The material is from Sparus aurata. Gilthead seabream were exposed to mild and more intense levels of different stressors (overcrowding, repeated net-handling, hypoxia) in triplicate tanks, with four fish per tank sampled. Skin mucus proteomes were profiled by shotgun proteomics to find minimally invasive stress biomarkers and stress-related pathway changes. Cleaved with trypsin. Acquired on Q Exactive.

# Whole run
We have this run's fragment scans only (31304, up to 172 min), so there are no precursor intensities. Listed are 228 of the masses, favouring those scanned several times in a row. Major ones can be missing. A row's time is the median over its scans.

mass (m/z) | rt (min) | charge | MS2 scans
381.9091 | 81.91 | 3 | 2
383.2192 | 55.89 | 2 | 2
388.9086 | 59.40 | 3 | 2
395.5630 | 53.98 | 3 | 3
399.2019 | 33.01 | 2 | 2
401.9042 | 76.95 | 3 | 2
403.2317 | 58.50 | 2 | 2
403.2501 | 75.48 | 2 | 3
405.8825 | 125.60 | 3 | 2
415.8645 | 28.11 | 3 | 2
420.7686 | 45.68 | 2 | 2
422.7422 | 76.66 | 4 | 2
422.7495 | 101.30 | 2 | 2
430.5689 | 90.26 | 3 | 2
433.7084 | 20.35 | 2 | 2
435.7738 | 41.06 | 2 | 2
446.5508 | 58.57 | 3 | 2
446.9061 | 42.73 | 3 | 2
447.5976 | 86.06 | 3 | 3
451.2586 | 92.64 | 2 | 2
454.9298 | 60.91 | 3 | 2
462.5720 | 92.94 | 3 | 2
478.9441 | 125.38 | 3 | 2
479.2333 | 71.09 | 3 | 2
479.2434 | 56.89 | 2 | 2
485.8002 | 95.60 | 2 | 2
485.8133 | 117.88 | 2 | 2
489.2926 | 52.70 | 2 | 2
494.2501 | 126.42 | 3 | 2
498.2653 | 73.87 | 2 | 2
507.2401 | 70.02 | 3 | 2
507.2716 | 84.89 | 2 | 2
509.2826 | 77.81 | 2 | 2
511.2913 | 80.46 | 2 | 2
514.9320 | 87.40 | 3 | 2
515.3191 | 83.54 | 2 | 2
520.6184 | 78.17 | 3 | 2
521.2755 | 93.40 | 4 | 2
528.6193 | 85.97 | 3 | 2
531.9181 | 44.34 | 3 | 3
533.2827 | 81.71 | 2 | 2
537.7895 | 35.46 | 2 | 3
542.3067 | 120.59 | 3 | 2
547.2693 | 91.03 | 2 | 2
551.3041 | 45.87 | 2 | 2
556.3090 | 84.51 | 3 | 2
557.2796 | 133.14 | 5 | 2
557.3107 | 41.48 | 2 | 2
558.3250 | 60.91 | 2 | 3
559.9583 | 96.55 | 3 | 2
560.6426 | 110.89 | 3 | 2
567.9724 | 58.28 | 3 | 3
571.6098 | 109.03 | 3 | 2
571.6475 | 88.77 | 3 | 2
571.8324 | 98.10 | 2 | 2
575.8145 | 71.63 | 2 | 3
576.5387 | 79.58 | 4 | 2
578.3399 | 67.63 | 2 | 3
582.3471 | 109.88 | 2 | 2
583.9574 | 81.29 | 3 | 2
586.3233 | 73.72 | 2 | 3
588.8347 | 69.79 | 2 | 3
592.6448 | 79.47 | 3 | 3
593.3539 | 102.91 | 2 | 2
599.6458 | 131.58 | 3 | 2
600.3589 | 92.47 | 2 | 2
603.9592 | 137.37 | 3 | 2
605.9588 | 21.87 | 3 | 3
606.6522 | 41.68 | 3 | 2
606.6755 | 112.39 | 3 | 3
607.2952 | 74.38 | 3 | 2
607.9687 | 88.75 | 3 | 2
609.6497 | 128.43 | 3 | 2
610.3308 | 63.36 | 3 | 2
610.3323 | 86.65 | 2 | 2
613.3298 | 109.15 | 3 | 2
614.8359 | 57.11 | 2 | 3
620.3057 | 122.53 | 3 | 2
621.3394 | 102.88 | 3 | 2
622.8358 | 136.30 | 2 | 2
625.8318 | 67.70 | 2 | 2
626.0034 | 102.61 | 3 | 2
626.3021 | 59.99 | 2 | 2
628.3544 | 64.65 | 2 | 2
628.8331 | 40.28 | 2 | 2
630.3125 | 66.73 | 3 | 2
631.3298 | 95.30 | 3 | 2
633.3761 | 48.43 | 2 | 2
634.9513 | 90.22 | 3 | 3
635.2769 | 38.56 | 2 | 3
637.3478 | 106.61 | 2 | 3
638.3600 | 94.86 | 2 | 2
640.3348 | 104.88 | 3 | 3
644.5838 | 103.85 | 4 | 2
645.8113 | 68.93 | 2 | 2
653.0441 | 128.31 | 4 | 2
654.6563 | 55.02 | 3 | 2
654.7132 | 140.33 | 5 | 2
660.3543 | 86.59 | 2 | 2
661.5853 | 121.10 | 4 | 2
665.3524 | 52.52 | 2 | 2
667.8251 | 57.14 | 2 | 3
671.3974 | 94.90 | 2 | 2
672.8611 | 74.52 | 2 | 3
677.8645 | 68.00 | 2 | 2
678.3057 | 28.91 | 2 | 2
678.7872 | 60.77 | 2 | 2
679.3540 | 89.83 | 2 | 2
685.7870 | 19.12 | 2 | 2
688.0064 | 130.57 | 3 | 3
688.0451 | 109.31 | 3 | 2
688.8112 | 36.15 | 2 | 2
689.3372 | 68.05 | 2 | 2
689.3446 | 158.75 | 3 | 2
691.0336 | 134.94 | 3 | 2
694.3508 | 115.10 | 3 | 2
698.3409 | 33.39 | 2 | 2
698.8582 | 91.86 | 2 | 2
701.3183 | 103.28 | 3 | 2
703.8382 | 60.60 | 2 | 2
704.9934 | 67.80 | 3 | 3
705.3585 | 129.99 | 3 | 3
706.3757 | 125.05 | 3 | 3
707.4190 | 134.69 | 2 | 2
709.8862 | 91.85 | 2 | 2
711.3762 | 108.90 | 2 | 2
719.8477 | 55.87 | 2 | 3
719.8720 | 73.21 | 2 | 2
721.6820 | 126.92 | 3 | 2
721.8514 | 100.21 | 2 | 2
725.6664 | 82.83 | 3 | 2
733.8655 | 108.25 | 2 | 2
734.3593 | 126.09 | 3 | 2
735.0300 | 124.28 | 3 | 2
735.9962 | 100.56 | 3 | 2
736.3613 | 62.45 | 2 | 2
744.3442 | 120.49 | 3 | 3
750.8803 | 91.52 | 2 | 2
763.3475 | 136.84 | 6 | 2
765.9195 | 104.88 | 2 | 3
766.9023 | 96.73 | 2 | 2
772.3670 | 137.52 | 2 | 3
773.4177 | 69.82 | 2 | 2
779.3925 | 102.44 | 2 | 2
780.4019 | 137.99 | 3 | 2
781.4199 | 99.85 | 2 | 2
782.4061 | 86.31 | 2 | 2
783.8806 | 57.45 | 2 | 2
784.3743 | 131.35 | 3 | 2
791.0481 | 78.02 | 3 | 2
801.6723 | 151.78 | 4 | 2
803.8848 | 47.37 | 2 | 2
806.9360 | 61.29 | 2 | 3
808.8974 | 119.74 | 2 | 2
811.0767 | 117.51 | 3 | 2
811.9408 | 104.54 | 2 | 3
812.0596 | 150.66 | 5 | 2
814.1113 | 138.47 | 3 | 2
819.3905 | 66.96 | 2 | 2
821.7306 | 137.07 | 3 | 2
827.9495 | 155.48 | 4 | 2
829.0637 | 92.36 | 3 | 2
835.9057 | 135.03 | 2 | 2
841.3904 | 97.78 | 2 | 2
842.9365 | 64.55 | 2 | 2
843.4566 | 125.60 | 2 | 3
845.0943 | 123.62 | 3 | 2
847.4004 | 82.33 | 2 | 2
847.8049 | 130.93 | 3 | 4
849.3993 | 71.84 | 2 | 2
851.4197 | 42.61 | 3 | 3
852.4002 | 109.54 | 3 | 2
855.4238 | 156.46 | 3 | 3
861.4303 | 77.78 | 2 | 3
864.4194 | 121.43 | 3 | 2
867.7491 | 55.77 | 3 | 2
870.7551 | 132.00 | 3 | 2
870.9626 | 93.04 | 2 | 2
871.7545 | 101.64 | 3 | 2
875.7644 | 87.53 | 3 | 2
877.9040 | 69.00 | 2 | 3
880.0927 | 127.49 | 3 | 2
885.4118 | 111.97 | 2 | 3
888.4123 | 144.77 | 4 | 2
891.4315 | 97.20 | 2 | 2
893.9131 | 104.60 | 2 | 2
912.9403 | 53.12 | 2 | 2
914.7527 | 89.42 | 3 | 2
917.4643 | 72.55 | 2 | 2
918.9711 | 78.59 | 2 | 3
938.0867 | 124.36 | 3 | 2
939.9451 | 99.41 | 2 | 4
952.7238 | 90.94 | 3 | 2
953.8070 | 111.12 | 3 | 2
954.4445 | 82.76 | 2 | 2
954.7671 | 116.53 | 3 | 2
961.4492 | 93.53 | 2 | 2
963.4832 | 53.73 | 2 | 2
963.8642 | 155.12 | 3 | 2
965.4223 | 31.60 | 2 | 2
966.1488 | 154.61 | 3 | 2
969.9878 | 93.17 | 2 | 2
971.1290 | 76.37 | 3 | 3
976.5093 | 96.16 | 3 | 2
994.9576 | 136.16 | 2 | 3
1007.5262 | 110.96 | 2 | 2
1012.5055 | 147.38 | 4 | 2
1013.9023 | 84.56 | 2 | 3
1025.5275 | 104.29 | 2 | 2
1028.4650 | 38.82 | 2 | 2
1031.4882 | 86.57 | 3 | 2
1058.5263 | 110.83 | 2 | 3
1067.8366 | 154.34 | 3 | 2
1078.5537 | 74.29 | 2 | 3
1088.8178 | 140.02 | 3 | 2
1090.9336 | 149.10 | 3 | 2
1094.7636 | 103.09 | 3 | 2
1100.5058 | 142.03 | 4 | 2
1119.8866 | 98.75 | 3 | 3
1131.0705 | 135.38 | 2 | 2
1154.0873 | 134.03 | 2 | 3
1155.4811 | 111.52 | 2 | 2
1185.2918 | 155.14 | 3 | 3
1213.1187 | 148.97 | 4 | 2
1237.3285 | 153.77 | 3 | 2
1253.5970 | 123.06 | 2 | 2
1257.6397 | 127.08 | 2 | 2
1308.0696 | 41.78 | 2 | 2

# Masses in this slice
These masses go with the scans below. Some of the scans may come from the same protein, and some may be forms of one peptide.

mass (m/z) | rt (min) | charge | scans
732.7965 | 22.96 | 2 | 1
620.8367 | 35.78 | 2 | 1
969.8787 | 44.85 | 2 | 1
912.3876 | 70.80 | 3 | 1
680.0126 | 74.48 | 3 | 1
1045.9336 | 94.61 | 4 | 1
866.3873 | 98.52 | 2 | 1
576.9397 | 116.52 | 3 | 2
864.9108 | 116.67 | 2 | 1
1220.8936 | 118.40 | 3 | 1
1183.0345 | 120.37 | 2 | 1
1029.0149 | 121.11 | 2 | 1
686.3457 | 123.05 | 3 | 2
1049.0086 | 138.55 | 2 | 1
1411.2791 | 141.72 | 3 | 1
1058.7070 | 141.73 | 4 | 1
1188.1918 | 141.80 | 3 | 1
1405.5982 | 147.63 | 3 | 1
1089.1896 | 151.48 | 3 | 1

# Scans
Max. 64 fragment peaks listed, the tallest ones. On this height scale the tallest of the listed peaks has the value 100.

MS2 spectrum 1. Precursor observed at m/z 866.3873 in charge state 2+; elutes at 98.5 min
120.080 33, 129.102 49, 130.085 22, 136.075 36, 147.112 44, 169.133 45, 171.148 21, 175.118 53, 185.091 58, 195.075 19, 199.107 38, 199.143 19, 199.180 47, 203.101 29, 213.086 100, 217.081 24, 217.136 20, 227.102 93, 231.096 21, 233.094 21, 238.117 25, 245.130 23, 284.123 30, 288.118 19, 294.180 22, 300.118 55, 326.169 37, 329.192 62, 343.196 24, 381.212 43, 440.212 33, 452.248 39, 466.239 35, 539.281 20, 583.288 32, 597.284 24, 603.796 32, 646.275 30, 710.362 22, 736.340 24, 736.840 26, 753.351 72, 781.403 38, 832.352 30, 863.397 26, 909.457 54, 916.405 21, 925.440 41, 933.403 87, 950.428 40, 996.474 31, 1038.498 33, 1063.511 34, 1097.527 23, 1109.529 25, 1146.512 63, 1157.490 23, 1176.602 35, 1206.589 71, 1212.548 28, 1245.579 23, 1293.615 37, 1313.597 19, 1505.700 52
Putative peptide: EMPEVNVTWSDDGPR - secure
Protein: Dihydrolipoamide acetyltransferase component of pyruvate dehydrogenase complex (PDHX, A0A671Y4Y8)
Peak labels: 175.118 -> y1+; 233.094 -> a2+; 329.192 -> y3+; 646.275 -> y6+; 736.340 -> y13++; 736.840 -> y13++ isotope; 832.352 -> y7+; 933.403 -> y8+; 1146.512 -> y10+; 1245.579 -> y11+
Likely interfering peptide: ETADTDTADQVMASFK [z=2] - 147.112 -> y1+; 231.096 -> b2+; 294.180 -> y2+; 381.212 -> y3+; 452.248 -> y4+; 583.288 -> y5+; 925.440 -> y8+; 996.474 -> y9+; 1097.527 -> y10+; 1212.548 -> y11+; 1313.597 -> y12+

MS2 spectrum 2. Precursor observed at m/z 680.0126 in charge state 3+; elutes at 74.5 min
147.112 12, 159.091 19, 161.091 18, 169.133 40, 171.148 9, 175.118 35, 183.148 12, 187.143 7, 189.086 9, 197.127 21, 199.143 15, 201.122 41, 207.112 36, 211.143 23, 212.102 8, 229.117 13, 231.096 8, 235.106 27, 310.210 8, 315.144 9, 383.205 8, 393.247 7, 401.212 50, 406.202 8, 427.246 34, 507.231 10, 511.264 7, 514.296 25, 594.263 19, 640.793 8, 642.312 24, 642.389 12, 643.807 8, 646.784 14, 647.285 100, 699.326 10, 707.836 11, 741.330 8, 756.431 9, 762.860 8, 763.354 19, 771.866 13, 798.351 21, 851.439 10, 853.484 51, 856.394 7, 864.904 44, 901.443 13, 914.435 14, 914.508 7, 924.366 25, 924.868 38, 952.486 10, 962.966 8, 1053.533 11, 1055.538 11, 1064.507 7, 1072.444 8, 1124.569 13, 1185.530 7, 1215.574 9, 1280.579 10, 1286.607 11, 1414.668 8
Putative peptide: IPVWQQAC(cam)SDPNKLPER - secure
Protein: BAR/IMD domain-containing adapter protein 2 (BAIAP2, A0A671Z0D5)
Peak labels: 159.091 -> imm. W; 169.133 -> internal PV-CO; 175.118 -> y1+; 183.148 -> a2+; 197.127 -> internal PV; 211.143 -> b2+; 212.102 -> internal PN; 310.210 -> b3+; 315.144 -> internal WQ; 383.205 -> y3-H2O+; 401.212 -> y3+; 427.246 -> y7++; 511.264 -> internal PVWQ; 514.296 -> y4+; 642.312 -> y16+++; 642.389 -> y5+; 643.807 -> y11++; 699.326 -> y12-NH3++; 707.836 -> y12++; 756.431 -> y6+; 762.860 -> b13++; 763.354 -> y13-NH3++; 771.866 -> y13++; 853.484 -> y7+; 856.394 -> y14-NH3++; 864.904 -> y14++; 914.435 -> y15++; 962.966 -> y16++; 1055.538 -> y9+; 1185.530 -> b10+; 1215.574 -> y10+; 1286.607 -> y11+; 1414.668 -> y12+

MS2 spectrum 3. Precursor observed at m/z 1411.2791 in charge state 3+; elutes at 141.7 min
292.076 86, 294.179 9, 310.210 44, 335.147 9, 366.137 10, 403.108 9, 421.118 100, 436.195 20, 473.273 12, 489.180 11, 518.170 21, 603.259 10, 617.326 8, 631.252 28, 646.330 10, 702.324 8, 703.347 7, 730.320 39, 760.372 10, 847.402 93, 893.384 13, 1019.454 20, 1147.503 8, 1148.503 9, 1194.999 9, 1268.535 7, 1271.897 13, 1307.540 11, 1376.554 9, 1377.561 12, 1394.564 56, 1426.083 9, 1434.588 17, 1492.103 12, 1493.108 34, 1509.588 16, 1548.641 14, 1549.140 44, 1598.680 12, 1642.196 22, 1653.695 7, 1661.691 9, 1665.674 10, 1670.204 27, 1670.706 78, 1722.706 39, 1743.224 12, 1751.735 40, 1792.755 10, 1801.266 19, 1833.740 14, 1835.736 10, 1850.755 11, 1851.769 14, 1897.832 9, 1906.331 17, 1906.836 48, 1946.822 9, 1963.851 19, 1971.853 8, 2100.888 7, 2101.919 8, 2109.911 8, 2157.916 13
Putative peptide: C(cam)MEPIVYGSVLDNSMFC(cam)AGHLQGGVDSC(cam)QGDSGGPLTC(cam)R - secure
Protein: trypsin (LOC115596837, A0A671WY39)
Peak labels: 292.076 -> b2+; 310.210 -> internal PIV; 335.147 -> y2+; 403.108 -> b3-H2O+; 421.118 -> b3+; 436.195 -> y3+; 473.273 -> internal PIVY; 518.170 -> b4+; 603.259 -> a5+; 617.326 -> internal PIVYGS; 631.252 -> b5+; 646.330 -> y5+; 702.324 -> a6+; 703.347 -> y6+; 730.320 -> b6+; 760.372 -> y7+; 847.402 -> y8+; 893.384 -> b7+; 1019.454 -> y10+; 1147.503 -> y11+; 1148.503 -> y11+ isotope; 1194.999 -> y23++; 1268.535 -> y24++; 1307.540 -> y12+; 1376.554 -> y13-H2O+; 1377.561 -> y26++; 1394.564 -> y13+; 1426.083 -> y27-NH3++; 1434.588 -> y27++; 1492.103 -> y28++; 1509.588 -> y14+; 1548.641 -> y29++; 1549.140 -> y29++ isotope; 1661.691 -> y32-NH3++; 1665.674 -> y16+; 1670.204 -> y32++; 1670.706 -> y32++ isotope; 1722.706 -> y17+; 1743.224 -> y33-NH3++; 1751.735 -> y33++; 1792.755 -> y34-NH3++; 1801.266 -> y34++; 1833.740 -> y18-NH3+; 1850.755 -> y18+; 1851.769 -> y18+ isotope; 1897.832 -> y36-NH3++; 1906.331 -> y36++; 1906.836 -> y36++ isotope; 1946.822 -> y19-NH3+; 1963.851 -> y19+; 2100.888 -> y20+; 2157.916 -> y21+

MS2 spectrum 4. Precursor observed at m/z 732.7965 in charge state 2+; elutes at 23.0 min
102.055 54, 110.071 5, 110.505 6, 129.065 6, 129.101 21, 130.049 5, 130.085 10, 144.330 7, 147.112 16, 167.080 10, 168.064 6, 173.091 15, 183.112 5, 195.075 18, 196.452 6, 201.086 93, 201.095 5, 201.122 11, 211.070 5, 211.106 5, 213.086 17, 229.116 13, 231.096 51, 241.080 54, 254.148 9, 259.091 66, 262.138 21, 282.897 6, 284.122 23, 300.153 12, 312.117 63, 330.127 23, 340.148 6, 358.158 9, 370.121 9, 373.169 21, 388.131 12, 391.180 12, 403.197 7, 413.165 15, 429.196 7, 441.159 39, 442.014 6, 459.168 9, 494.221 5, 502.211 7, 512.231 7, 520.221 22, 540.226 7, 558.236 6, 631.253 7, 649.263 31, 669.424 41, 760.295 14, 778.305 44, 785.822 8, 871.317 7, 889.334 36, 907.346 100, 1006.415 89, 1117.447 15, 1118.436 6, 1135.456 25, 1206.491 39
Putative peptide: EEAEVEEEEEDK - secure
Protein: Endoplasmin (HSP90B1, A0A671XH81)
Peak labels: 102.055 -> a1+; 129.101 -> y1-H2O+; 130.085 -> y1-NH3+; 147.112 -> y1+; 173.091 -> internal EA-CO; 201.086 -> internal EA; 201.122 -> internal EV-CO; 211.106 -> internal EV-H2O; 229.116 -> internal EV; 231.096 -> a2+; 241.080 -> b2-H2O+; 259.091 -> b2+; 262.138 -> y2+; 300.153 -> internal AEV; 312.117 -> b3-H2O+; 330.127 -> b3+; 340.148 -> internal EVE-H2O; 358.158 -> internal EVE; 370.121 -> internal EEE-H2O; 373.169 -> y3-H2O+; 388.131 -> internal EEE; 391.180 -> y3+; 429.196 -> internal EAEV; 441.159 -> b4-H2O+; 459.168 -> b4+; 502.211 -> y4-H2O+; 520.221 -> y4+; 540.226 -> b5-H2O+; 558.236 -> b5+; 631.253 -> y5-H2O+; 649.263 -> y5+; 760.295 -> y6-H2O+; 778.305 -> y6+; 889.334 -> y7-H2O+; 907.346 -> y7+; 1006.415 -> y8+; 1117.447 -> y9-H2O+; 1118.436 -> y9-NH3+; 1135.456 -> y9+; 1206.491 -> y10+

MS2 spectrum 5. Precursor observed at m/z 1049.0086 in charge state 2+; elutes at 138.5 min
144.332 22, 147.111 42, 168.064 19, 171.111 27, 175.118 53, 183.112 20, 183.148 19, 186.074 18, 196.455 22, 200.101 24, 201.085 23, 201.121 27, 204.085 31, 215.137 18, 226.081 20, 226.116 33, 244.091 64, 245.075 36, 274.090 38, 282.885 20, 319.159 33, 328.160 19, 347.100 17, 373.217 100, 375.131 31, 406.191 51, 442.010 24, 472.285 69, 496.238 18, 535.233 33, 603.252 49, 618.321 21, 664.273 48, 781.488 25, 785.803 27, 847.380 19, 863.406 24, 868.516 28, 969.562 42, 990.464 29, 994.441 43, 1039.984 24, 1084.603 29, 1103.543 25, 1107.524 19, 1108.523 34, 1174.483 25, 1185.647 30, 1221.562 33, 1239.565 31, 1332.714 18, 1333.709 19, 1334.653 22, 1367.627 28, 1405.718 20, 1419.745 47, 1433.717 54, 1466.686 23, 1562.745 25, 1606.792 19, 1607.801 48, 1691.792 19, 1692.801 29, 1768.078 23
Putative peptide: MAREDFIMLNLVEESGDK - probable
Protein: Anterior gradient 1 (agr1, A0A671VTW1)
Peak labels: 147.111 -> y1+; 319.159 -> y3+; 406.191 -> y4+; 535.233 -> y5+; 603.252 -> b5+; 664.273 -> y6+; 863.406 -> b7+; 990.464 -> y9+; 994.441 -> b8+; 1039.984 -> precursor-H2O++; 1103.543 -> y10+; 1107.524 -> b9+; 1221.562 -> b10+; 1334.653 -> b11+; 1405.718 -> a12+; 1433.717 -> b12+; 1562.745 -> b13+; 1691.792 -> b14+; 1692.801 -> b14+ isotope

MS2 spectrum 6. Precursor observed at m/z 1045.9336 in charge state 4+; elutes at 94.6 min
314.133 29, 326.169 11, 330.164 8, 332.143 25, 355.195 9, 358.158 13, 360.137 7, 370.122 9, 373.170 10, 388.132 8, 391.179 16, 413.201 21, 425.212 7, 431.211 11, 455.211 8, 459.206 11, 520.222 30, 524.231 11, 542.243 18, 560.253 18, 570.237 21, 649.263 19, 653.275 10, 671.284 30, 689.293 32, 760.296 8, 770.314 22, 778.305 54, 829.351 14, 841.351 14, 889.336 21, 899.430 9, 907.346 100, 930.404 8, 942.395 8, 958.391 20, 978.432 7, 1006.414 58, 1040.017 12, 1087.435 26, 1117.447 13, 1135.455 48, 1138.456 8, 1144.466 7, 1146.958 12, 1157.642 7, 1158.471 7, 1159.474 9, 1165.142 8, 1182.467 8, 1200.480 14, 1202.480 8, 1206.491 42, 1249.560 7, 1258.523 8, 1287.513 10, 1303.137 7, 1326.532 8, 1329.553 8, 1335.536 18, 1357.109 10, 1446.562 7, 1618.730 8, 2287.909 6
Against scan 4, the neutral mass is about 2716.13 Da heavier. Recurring here: scan 4's y3+, y4+, y5+, y6+, y7+, y8+, y9+ and y10+.
Putative peptide: TETVEEPIDEDAEATEEPEKETDEEEAEVEEEEEDK - secure
Protein: Endoplasmin (HSP90B1, A0A671XH81)
Peak labels: 314.133 -> b3-H2O+; 326.169 -> internal PID; 330.164 -> internal ETV; 332.143 -> b3+; 355.195 -> internal PEK; 358.158 -> internal VEE; 360.137 -> internal TEE; 370.122 -> internal EEE-H2O; 373.170 -> y3-H2O+; 388.132 -> internal EEE; 391.179 -> y3+; 413.201 -> b4-H2O+; 431.211 -> b4+; 455.211 -> internal VEEP; 459.206 -> internal ETVE; 520.222 -> y4+; 542.243 -> b5-H2O+; 560.253 -> b5+; 570.237 -> internal PIDED; 649.263 -> y5+; 671.284 -> b6-H2O+; 689.293 -> b6+; 760.296 -> y6-H2O+; 778.305 -> y6+; 889.336 -> y7-H2O+; 899.430 -> b8+; 907.346 -> y7+; 1006.414 -> y8+; 1117.447 -> y9-H2O+; 1135.455 -> y9+; 1138.456 -> y19-NH3++; 1146.958 -> y19++; 1202.480 -> y20-H2O++; 1206.491 -> y10+; 1258.523 -> b11+; 1326.532 -> y22++; 1329.553 -> b12+; 1335.536 -> y11+; 1446.562 -> y12-H2O+

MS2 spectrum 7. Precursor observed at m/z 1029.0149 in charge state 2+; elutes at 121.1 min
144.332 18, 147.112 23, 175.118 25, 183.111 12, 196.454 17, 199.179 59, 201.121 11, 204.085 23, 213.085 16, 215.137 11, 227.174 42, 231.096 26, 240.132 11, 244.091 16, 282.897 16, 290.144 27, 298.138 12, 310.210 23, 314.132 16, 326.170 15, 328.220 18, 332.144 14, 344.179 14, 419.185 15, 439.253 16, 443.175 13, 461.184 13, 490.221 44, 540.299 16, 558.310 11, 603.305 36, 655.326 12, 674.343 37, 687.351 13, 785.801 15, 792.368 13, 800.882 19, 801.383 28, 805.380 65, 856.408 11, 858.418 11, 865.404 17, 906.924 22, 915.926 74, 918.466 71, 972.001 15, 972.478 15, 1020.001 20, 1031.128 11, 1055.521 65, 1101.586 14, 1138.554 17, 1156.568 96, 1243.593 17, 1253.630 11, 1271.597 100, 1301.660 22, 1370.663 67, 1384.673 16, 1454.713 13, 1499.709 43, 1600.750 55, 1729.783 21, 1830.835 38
Putative peptide: ILTETEVDTHLMALAERD - secure
Protein: Proteasome subunit alpha type (LOC115573545, A0A671VIW7)
Peak labels: 199.179 -> a2+; 213.085 -> internal TE-H2O; 215.137 -> internal LT; 227.174 -> b2+; 231.096 -> internal TE; 290.144 -> y2+; 310.210 -> b3-H2O+; 314.132 -> internal TET-H2O; 326.170 -> internal LTE-H2O; 328.220 -> b3+; 332.144 -> internal TET; 344.179 -> internal LTE; 419.185 -> y3+; 439.253 -> b4-H2O+; 461.184 -> internal TETE; 490.221 -> y4+; 540.299 -> b5-H2O+; 558.310 -> b5+; 603.305 -> y5+; 674.343 -> y6+; 687.351 -> b6+; 792.368 -> y14-NH3++; 800.882 -> y14++; 801.383 -> y14++ isotope; 805.380 -> y7+; 865.404 -> y15++; 906.924 -> y16-H2O++; 915.926 -> y16++; 918.466 -> y8+; 1020.001 -> precursor-H2O++; 1055.521 -> y9+; 1138.554 -> y10-H2O+; 1156.568 -> y10+; 1271.597 -> y11+; 1370.663 -> y12+; 1454.713 -> b13+; 1499.709 -> y13+; 1600.750 -> y14+; 1729.783 -> y15+; 1830.835 -> y16+

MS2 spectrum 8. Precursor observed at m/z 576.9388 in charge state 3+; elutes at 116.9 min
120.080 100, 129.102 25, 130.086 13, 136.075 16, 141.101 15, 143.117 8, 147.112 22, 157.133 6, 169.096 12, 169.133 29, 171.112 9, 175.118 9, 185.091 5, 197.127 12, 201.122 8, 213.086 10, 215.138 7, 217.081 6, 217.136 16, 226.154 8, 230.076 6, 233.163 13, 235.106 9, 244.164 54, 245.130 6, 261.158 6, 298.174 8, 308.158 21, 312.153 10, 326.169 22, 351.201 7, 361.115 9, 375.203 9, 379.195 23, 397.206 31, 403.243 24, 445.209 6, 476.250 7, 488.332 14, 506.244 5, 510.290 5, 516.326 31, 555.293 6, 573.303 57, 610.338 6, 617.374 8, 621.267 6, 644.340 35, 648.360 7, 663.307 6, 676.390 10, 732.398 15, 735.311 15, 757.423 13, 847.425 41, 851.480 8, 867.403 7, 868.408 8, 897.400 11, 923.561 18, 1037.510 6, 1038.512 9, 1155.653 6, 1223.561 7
Putative peptide: RVFITDDFNDMMPK - secure
Protein: Endoplasmin (HSP90B1, A0A671XH81)
Peak labels: 120.080 -> b2-NH3++; 129.102 -> y1-H2O+; 130.086 -> y1-NH3+; 147.112 -> y1+; 226.154 -> y2-H2O+; 244.164 -> y2+; 361.115 -> internal NDM; 375.203 -> y3+; 403.243 -> b3+; 488.332 -> a4+; 506.244 -> y4+; 516.326 -> b4+; 617.374 -> b5+; 621.267 -> y5+; 732.398 -> b6+; 735.311 -> y6+; 847.425 -> b7+; 1223.561 -> b10+

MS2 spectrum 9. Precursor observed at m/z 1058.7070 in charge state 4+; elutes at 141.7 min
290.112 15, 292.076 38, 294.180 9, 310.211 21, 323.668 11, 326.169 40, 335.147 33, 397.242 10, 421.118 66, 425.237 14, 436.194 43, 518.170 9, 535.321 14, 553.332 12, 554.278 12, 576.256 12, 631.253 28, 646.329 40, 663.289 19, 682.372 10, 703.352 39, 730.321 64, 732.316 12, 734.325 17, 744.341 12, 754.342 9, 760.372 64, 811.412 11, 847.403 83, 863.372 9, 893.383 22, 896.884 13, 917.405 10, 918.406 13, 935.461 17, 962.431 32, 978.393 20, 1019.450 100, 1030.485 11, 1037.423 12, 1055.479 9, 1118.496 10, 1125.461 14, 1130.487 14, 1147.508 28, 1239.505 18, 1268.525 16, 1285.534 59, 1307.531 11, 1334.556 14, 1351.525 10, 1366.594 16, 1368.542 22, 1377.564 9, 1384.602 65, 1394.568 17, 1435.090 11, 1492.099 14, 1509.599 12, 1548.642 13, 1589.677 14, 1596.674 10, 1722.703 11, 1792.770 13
Same neutral mass as scan 3, in a different charge state and at about the same time. The peaks in common include that scan's y12+, y13+, y14+, y17+, y24++, y26++, y28++ and y29++.
Putative peptide: C(cam)MEPIVYGSVLDNSMFC(cam)AGHLQGGVDSC(cam)QGDSGGPLTC(cam)R - secure
Protein: trypsin (LOC115596837, A0A671WY39)
Peak labels: 292.076 -> b2+; 310.211 -> internal PIV; 323.668 -> y5++; 335.147 -> y2+; 421.118 -> b3+; 436.194 -> y3+; 518.170 -> b4+; 631.253 -> b5+; 646.329 -> y5+; 703.352 -> y6+; 730.321 -> b6+; 760.372 -> y7+; 847.403 -> y8+; 893.383 -> b7+; 962.431 -> y9+; 1019.450 -> y10+; 1118.496 -> b10-H2O+; 1130.487 -> y11-NH3+; 1147.508 -> y11+; 1268.525 -> y24++; 1307.531 -> y12+; 1377.564 -> y26++; 1394.568 -> y13+; 1492.099 -> y28++; 1509.599 -> y14+; 1548.642 -> y29++; 1589.677 -> y30-NH3++; 1722.703 -> y17+; 1792.770 -> y34-NH3++

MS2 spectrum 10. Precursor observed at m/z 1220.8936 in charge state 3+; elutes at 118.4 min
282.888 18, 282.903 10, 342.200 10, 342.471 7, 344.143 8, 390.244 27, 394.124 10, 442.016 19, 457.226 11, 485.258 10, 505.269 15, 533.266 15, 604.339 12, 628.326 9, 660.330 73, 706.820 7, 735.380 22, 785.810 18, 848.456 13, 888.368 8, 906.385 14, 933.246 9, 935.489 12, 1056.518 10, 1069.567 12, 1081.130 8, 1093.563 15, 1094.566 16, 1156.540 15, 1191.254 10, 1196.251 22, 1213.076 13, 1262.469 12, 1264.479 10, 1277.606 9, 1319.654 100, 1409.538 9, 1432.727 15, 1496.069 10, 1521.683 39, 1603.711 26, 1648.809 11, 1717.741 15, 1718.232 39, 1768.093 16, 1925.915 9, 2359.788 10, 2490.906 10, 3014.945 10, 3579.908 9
Putative peptide: LIDDYGGDEEELSGGGGAGGYSELPEGTSIMVDSKR - probable
Protein: Purine rich element binding protein B (PURB, A0A671X7F6)
Peak labels: 342.200 -> b3+; 344.143 -> internal IDD; 390.244 -> y3+; 394.124 -> internal DDY; 457.226 -> b4+; 505.269 -> y4+; 604.339 -> y5+; 660.330 -> y12++; 735.380 -> y6+; 848.456 -> y7+; 935.489 -> y8+; 1093.563 -> y10+; 1094.566 -> y10+ isotope; 1156.540 -> y24++; 1213.076 -> y25++; 1277.606 -> y26++; 1319.654 -> y12+; 1432.727 -> y13+; 1648.809 -> y15+; 1717.741 -> y34++; 1718.232 -> y34++ isotope; 1925.915 -> y18+

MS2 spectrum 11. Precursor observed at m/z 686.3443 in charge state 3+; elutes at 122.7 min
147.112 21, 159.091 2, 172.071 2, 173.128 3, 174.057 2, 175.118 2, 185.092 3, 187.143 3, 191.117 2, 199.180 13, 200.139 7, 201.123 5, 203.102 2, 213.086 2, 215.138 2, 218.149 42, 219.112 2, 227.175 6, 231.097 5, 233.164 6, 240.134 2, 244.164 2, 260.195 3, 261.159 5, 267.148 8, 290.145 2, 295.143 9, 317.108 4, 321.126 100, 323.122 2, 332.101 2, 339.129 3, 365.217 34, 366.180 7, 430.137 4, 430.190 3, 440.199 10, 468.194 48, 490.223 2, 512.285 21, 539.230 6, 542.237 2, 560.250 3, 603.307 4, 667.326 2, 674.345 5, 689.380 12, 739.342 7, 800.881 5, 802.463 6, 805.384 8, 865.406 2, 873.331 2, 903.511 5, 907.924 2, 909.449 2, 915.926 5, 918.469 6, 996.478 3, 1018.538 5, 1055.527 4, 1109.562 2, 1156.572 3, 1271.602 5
Same neutral mass as scan 7, at another charge, but 2 min later. Shared peaks include that scan's y7+, y8+, y9+, y10+, y11+, y14++, y15++ and y16++.
Putative peptide: ILTETEVDTHLMALAERD - probable
Protein: Proteasome subunit alpha type (LOC115573545, A0A671VIW7)
Peak labels: 199.180 -> a2+; 227.175 -> b2+; 290.145 -> y2+; 490.223 -> y4+; 603.307 -> y5+; 674.345 -> y6+; 800.881 -> y14++; 805.384 -> y7+; 865.406 -> y15++; 915.926 -> y16++; 918.469 -> y8+; 1055.527 -> y9+; 1156.572 -> y10+; 1271.602 -> y11+

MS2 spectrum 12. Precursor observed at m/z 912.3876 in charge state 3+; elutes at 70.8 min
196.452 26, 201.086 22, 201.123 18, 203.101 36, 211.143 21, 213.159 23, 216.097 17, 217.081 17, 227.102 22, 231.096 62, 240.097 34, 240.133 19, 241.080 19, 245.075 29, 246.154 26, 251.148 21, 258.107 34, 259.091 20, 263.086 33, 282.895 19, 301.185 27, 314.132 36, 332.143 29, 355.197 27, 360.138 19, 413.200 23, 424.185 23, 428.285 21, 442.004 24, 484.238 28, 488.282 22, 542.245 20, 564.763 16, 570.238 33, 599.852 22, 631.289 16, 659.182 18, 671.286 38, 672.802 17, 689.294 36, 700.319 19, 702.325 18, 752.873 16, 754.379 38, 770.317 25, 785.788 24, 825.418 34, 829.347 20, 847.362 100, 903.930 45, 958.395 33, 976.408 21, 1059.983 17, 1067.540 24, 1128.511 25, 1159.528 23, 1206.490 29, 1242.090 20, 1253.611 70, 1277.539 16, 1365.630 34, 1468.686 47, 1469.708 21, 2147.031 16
Against scan 6, this peptide measures about 1445.56 Da lighter. The peaks in common include scan 6's b3+ and b6+. Moved by the same mass, divided by the ion's charge: scan 6's y19++ to 424.185 (y7++ here).
Putative peptide: TETVEEPIDEDAEATEEPEKETDE - probable
Protein: Endoplasmin (HSP90B1, A0A671XH81)
Peak labels: 203.101 -> a2+; 231.096 -> b2+; 245.075 -> y2-H2O+; 263.086 -> y2+; 314.132 -> b3-H2O+; 332.143 -> b3+; 355.197 -> internal PEK; 360.138 -> internal TEE; 413.200 -> b4-H2O+; 424.185 -> y7++; 484.238 -> internal EPEK; 542.245 -> b5-H2O+; 570.238 -> internal PIDED; 671.286 -> b6-H2O+; 689.294 -> b6+; 829.347 -> y7-H2O+; 847.362 -> y7+; 958.395 -> y8-H2O+; 976.408 -> y8+; 1206.490 -> y10+; 1277.539 -> y11+

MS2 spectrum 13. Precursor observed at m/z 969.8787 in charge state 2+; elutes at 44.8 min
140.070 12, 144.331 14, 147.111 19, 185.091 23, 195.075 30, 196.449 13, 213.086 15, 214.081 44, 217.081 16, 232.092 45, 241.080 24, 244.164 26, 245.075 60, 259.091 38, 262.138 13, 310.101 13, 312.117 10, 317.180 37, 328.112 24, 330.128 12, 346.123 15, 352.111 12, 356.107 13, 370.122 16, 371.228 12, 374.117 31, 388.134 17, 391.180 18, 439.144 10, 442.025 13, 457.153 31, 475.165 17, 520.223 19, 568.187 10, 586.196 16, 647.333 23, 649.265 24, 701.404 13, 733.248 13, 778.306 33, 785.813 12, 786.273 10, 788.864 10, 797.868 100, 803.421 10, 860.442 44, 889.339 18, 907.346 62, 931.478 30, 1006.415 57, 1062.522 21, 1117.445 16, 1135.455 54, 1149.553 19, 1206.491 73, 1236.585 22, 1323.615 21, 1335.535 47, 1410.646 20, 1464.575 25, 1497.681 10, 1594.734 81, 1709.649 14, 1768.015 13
Compared with scan 4, this peptide measures about 474.16 Da heavier. The peaks in common include scan 4's y3+, y4+, y5+, y6+, y7+, y8+, y9+ and y10+. Moved by the same mass: that scan's b2+ to 733.248 (b6+ here).
Putative peptide: ETDEEEAEVEEEEEDK - secure
Protein: Endoplasmin (HSP90B1, A0A671XH81)
Peak labels: 147.111 -> y1+; 213.086 -> b2-H2O+; 262.138 -> y2+; 312.117 -> internal EEA-H2O; 328.112 -> b3-H2O+; 330.128 -> internal EEA; 346.123 -> b3+; 356.107 -> internal DEE-H2O; 370.122 -> internal EEE-H2O; 374.117 -> internal DEE; 388.134 -> internal EEE; 391.180 -> y3+; 457.153 -> b4-H2O+; 475.165 -> b4+; 520.223 -> y4+; 586.196 -> b5-H2O+; 649.265 -> y5+; 733.248 -> b6+; 778.306 -> y6+; 786.273 -> b7-H2O+; 889.339 -> y7-H2O+; 907.346 -> y7+; 1006.415 -> y8+; 1117.445 -> y9-H2O+; 1135.455 -> y9+; 1206.491 -> y10+; 1335.535 -> y11+; 1464.575 -> y12+

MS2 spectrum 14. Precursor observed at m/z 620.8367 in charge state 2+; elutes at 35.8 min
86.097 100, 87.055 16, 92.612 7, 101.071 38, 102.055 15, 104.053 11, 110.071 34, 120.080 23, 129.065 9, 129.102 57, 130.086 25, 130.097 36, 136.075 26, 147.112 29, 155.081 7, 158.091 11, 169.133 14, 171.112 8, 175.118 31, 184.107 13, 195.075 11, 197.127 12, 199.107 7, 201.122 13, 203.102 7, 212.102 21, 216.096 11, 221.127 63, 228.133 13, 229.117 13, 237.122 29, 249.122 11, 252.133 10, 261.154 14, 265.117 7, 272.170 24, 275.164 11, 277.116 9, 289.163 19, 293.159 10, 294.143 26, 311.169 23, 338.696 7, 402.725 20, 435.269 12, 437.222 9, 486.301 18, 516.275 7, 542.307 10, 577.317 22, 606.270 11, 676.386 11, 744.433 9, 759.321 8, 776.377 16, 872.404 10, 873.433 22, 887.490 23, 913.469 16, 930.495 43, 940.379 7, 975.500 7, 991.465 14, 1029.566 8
Putative peptide: NPVGETR(cit)TLPR - probable
Protein: BAR/IMD domain-containing adapter protein 2 (BAIAP2, A0A671Z0D5)
Peak labels: 86.097 -> imm. L/I; 87.055 -> a1+; 102.055 -> imm. E; 158.091 -> y1-NH3+; 175.118 -> y1+; 184.107 -> a2+; 195.075 -> b2-NH3+; 212.102 -> b2+; 272.170 -> y2+; 293.159 -> b3-H2O+; 294.143 -> b3-NH3+; 311.169 -> b3+; 486.301 -> y4+; 744.433 -> y6+; 913.469 -> y8-NH3+; 930.495 -> y8+; 1029.566 -> y9+

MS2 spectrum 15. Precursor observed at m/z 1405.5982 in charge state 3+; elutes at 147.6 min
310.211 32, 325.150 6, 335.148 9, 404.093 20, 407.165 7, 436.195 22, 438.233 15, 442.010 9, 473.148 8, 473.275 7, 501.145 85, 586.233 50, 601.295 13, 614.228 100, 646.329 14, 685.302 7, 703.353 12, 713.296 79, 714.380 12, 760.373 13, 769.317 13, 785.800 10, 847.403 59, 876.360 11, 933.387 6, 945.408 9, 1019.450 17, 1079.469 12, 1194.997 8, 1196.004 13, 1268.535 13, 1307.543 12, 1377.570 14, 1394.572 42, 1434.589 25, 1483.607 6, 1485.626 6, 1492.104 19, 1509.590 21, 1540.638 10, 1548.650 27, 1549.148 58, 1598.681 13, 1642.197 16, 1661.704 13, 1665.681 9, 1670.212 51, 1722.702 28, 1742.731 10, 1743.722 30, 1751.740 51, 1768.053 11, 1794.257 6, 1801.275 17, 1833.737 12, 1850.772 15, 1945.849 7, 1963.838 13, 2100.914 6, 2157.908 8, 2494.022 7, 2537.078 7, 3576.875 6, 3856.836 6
Against scan 9, this peptide measures about 17.03 Da lighter. Recurring here: scan 9's y10+, y12+, y13+, y14+, y17+, y24++, y26++ and y28++. Moved by the same mass: scan 9's b3+ to 404.093, b4+ to 501.145, b5+ to 614.228, b6+ to 713.296, b7+ to 876.360.
Putative peptide: C(pyrocam)MEPIVYGSVLDNSMFC(cam)AGHLQGGVDSC(cam)QGDSGGPLTC(cam)R - favoured
Protein: trypsin (LOC115596837, A0A671WY39), if the peptide is right
Peak labels: 310.211 -> internal PIV; 335.148 -> y2+; 404.093 -> b3+; 436.195 -> y3+; 473.148 -> a4+; 473.275 -> internal PIVY; 501.145 -> b4+; 586.233 -> a5+; 614.228 -> b5+; 646.329 -> y5+; 685.302 -> a6+; 703.353 -> y6+; 713.296 -> b6+; 760.373 -> y7+; 847.403 -> y8+; 876.360 -> b7+; 933.387 -> b8+; 945.408 -> y9-NH3+; 1019.450 -> y10+; 1079.469 -> y21++; 1194.997 -> y23++; 1268.535 -> y24++; 1307.543 -> y12+; 1377.570 -> y26++; 1394.572 -> y13+; 1434.589 -> y27++; 1483.607 -> y28-NH3++; 1492.104 -> y28++; 1509.590 -> y14+; 1548.650 -> b14+; 1598.681 -> b29++; 1661.704 -> b15-H2O+; 1665.681 -> y16+; 1670.212 -> y32++; 1722.702 -> y17+; 1742.731 -> y33-H2O++; 1751.740 -> y33++; 1801.275 -> y34++; 1833.737 -> b35++; 1850.772 -> y18+; 1945.849 -> y19-H2O+; 1963.838 -> y19+; 2100.914 -> y20+; 2157.908 -> y21+

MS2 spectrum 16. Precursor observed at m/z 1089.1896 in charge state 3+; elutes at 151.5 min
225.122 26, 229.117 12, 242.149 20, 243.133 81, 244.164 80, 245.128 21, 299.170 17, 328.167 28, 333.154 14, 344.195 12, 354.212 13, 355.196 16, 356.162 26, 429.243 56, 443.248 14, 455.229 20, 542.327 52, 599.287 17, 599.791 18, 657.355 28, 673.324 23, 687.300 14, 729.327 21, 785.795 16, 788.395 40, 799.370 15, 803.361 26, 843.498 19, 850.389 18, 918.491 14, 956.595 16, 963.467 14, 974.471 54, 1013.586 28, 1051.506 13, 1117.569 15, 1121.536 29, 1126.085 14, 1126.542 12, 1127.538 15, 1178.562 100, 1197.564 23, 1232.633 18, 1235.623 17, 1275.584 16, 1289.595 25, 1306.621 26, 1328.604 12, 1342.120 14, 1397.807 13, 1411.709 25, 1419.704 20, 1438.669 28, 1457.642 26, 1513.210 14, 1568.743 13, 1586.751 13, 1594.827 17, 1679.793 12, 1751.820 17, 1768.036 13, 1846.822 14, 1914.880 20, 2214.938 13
Putative peptide: EIFPVMAQEGHLYAMELQGFWMDIGQPK - secure
Protein: mannose-1-phosphate guanylyltransferase (GMPPB, A0A671XWE4)
Peak labels: 225.122 -> b2-H2O+; 229.117 -> internal DI; 242.149 -> internal LQ; 243.133 -> b2+; 244.164 -> y2+; 245.128 -> internal FP; 299.170 -> internal LQG; 328.167 -> internal PVM; 333.154 -> internal QGF; 344.195 -> internal FPV; 354.212 -> y3-H2O+; 355.196 -> y3-NH3+; 429.243 -> y4+; 542.327 -> y5+; 657.355 -> y6+; 788.395 -> b7+; 850.389 -> b15-H2O++; 974.471 -> y8+; 1121.536 -> y9+; 1178.562 -> y10+; 1289.595 -> y11-NH3+; 1306.621 -> y11+; 1419.704 -> y12+; 1438.669 -> y25++; 1568.743 -> y27++; 1586.751 -> b14+; 1679.793 -> y14+; 1846.822 -> b16+

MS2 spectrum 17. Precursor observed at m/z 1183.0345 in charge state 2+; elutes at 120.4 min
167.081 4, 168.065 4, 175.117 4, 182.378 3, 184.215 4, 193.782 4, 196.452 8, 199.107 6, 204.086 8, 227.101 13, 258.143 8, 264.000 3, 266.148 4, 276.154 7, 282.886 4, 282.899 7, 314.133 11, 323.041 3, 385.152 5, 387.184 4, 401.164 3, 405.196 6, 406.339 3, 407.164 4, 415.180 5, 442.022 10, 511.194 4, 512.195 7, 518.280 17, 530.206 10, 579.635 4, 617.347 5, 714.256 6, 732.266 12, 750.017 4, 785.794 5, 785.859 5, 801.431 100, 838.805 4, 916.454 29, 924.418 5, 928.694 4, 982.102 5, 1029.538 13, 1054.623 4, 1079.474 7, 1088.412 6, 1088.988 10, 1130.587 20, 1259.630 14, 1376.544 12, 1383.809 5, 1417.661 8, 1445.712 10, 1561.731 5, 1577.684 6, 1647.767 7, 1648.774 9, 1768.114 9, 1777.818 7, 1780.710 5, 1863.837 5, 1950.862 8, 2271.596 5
Putative peptide: TSPESSESDWETLDPSVLEEK - secure
Protein: AVL9 homolog (S. cerevisiase) (AVL9, A0A671YAQ2)
Peak labels: 199.107 -> internal PE-CO; 227.101 -> internal PE; 258.143 -> a3+; 276.154 -> y2+; 314.133 -> internal SPE; 387.184 -> y3-H2O+; 401.164 -> internal SPES; 405.196 -> y3+; 415.180 -> b4+; 518.280 -> y4+; 530.206 -> internal PESSE; 617.347 -> y5+; 801.431 -> y7+; 916.454 -> y8+; 1029.538 -> y9+; 1088.412 -> b10-H2O+; 1088.988 -> y19++; 1130.587 -> y10+; 1259.630 -> y11+; 1445.712 -> y12+; 1647.767 -> y14+; 1648.774 -> y14+ isotope; 1863.837 -> y16+; 1950.862 -> y17+

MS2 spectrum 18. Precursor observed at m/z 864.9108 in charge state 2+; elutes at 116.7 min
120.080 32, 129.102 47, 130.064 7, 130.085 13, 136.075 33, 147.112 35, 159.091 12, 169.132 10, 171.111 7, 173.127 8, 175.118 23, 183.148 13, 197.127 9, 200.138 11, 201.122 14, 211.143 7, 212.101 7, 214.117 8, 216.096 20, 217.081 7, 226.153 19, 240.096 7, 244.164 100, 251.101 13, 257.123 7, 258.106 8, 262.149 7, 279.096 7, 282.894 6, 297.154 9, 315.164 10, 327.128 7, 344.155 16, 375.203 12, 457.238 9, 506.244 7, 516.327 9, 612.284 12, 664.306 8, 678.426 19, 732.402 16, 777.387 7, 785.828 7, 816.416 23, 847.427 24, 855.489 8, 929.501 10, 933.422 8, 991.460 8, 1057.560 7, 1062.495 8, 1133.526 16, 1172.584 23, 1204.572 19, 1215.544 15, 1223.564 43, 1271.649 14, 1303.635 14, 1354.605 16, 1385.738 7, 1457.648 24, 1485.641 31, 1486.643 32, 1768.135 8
Same neutral mass as scan 8, at another charge and at about the same time. Recurring here: scan 8's b4+, b6+, b7+, b10+, y1+, y2+, y3+ and y4+.
Putative peptide: RVFITDDFNDMMPK - secure
Protein: Endoplasmin (HSP90B1, A0A671XH81)
Peak labels: 120.080 -> imm. F; 129.102 -> y1-H2O+; 130.085 -> y1-NH3+; 147.112 -> y1+; 226.153 -> y2-H2O+; 244.164 -> y2+; 375.203 -> y3+; 506.244 -> y4+; 516.327 -> b4+; 612.284 -> b10++; 732.402 -> b6+; 847.427 -> b7+; 1223.564 -> b10+; 1354.605 -> b11+; 1457.648 -> a12+; 1485.641 -> b12+; 1486.643 -> b12+ isotope

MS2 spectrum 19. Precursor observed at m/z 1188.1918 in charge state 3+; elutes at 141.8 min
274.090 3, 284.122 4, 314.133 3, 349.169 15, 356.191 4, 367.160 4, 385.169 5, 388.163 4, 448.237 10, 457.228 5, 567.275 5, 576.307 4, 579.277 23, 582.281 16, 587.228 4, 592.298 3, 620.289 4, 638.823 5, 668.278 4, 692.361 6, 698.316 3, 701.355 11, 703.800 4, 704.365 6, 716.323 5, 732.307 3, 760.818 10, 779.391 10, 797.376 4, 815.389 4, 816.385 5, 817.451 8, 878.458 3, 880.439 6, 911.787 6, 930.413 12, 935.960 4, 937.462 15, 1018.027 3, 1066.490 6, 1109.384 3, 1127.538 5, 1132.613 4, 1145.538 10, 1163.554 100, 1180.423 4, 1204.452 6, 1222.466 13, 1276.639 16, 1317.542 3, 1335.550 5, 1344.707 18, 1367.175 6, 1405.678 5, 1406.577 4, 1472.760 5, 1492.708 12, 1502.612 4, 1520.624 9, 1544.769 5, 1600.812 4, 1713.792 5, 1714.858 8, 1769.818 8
Putative peptide: LIDDYGGDDEELAGGMAAGGYSELPEGTSIMVDSK - secure
Protein: a variant or close relative of Purine rich element binding protein B (PURB, A0A671X7F6)
Peak labels: 284.122 -> internal PEG; 349.169 -> y3+; 385.169 -> internal PEGT; 448.237 -> y4+; 457.228 -> b4+; 579.277 -> y5+; 582.281 -> y11++; 592.298 -> a5+; 620.289 -> b5+; 638.823 -> y12++; 692.361 -> y6+; 716.323 -> b7-H2O+; 779.391 -> y7+; 880.439 -> y8+; 937.462 -> y9+; 1145.538 -> y11-H2O+; 1163.554 -> y11+; 1204.452 -> b11-H2O+; 1222.466 -> b11+; 1276.639 -> y12+; 1317.542 -> b12-H2O+; 1335.550 -> b12+; 1405.678 -> y13+; 1406.577 -> b13+; 1492.708 -> y14+; 1502.612 -> b15-H2O+; 1520.624 -> b15+; 1769.818 -> y17+

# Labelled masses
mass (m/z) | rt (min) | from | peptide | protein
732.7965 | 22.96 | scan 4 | EEAEVEEEEEDK | HSP90B1
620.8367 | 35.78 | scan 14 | NPVGETR(cit)TLPR | BAIAP2
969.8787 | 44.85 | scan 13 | ETDEEEAEVEEEEEDK | HSP90B1
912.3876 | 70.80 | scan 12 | TETVEEPIDEDAEATEEPEKETDE | HSP90B1
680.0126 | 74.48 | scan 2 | IPVWQQAC(cam)SDPNKLPER | BAIAP2
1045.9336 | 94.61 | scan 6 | TETVEEPIDEDAEATEEPEKETDEEEAEVEEEEEDK | HSP90B1
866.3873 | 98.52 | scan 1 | EMPEVNVTWSDDGPR | PDHX
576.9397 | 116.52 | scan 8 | RVFITDDFNDMMPK | HSP90B1
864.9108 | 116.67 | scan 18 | RVFITDDFNDMMPK | HSP90B1
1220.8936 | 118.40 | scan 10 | LIDDYGGDEEELSGGGGAGGYSELPEGTSIMVDSKR | PURB
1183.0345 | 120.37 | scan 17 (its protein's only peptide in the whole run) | TSPESSESDWETLDPSVLEEK | AVL9 (rests on one peptide)
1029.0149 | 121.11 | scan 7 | ILTETEVDTHLMALAERD | Proteasome subunit alpha type (A0A671VIW7)
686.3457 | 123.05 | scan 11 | ILTETEVDTHLMALAERD | Proteasome subunit alpha type (A0A671VIW7)
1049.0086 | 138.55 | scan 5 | MAREDFIMLNLVEESGDK | agr1
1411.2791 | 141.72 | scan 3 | C(cam)MEPIVYGSVLDNSMFC(cam)AGHLQGGVDSC(cam)QGDSGGPLTC(cam)R | trypsin (A0A671WY39)
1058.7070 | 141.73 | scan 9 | C(cam)MEPIVYGSVLDNSMFC(cam)AGHLQGGVDSC(cam)QGDSGGPLTC(cam)R | trypsin (A0A671WY39)
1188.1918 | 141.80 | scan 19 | LIDDYGGDDEELAGGMAAGGYSELPEGTSIMVDSK | a variant or close relative of PURB
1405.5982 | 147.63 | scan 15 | C(pyrocam)MEPIVYGSVLDNSMFC(cam)AGHLQGGVDSC(cam)QGDSGGPLTC(cam)R (uncertain) | trypsin (A0A671WY39), if the peptide is right
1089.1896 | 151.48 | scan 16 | EIFPVMAQEGHLYAMELQGFWMDIGQPK | GMPPB

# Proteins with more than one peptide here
- Scans 2 and 14: 2 peptides of BAR/IMD domain-containing adapter protein 2 (BAIAP2, A0A671Z0D5). These scans cover residues 229-245 and 376-386 of its 555 residues.
- Scans 4, 6, 8, 12, 13 and 18: 5 peptides of Endoplasmin (HSP90B1, A0A671XH81). These scans cover residues 286-321 and 420-433 of its 840 residues.
- Scans 10 and 19: 2 peptides of Purine rich element binding protein B (PURB, A0A671X7F6) or of its close relatives.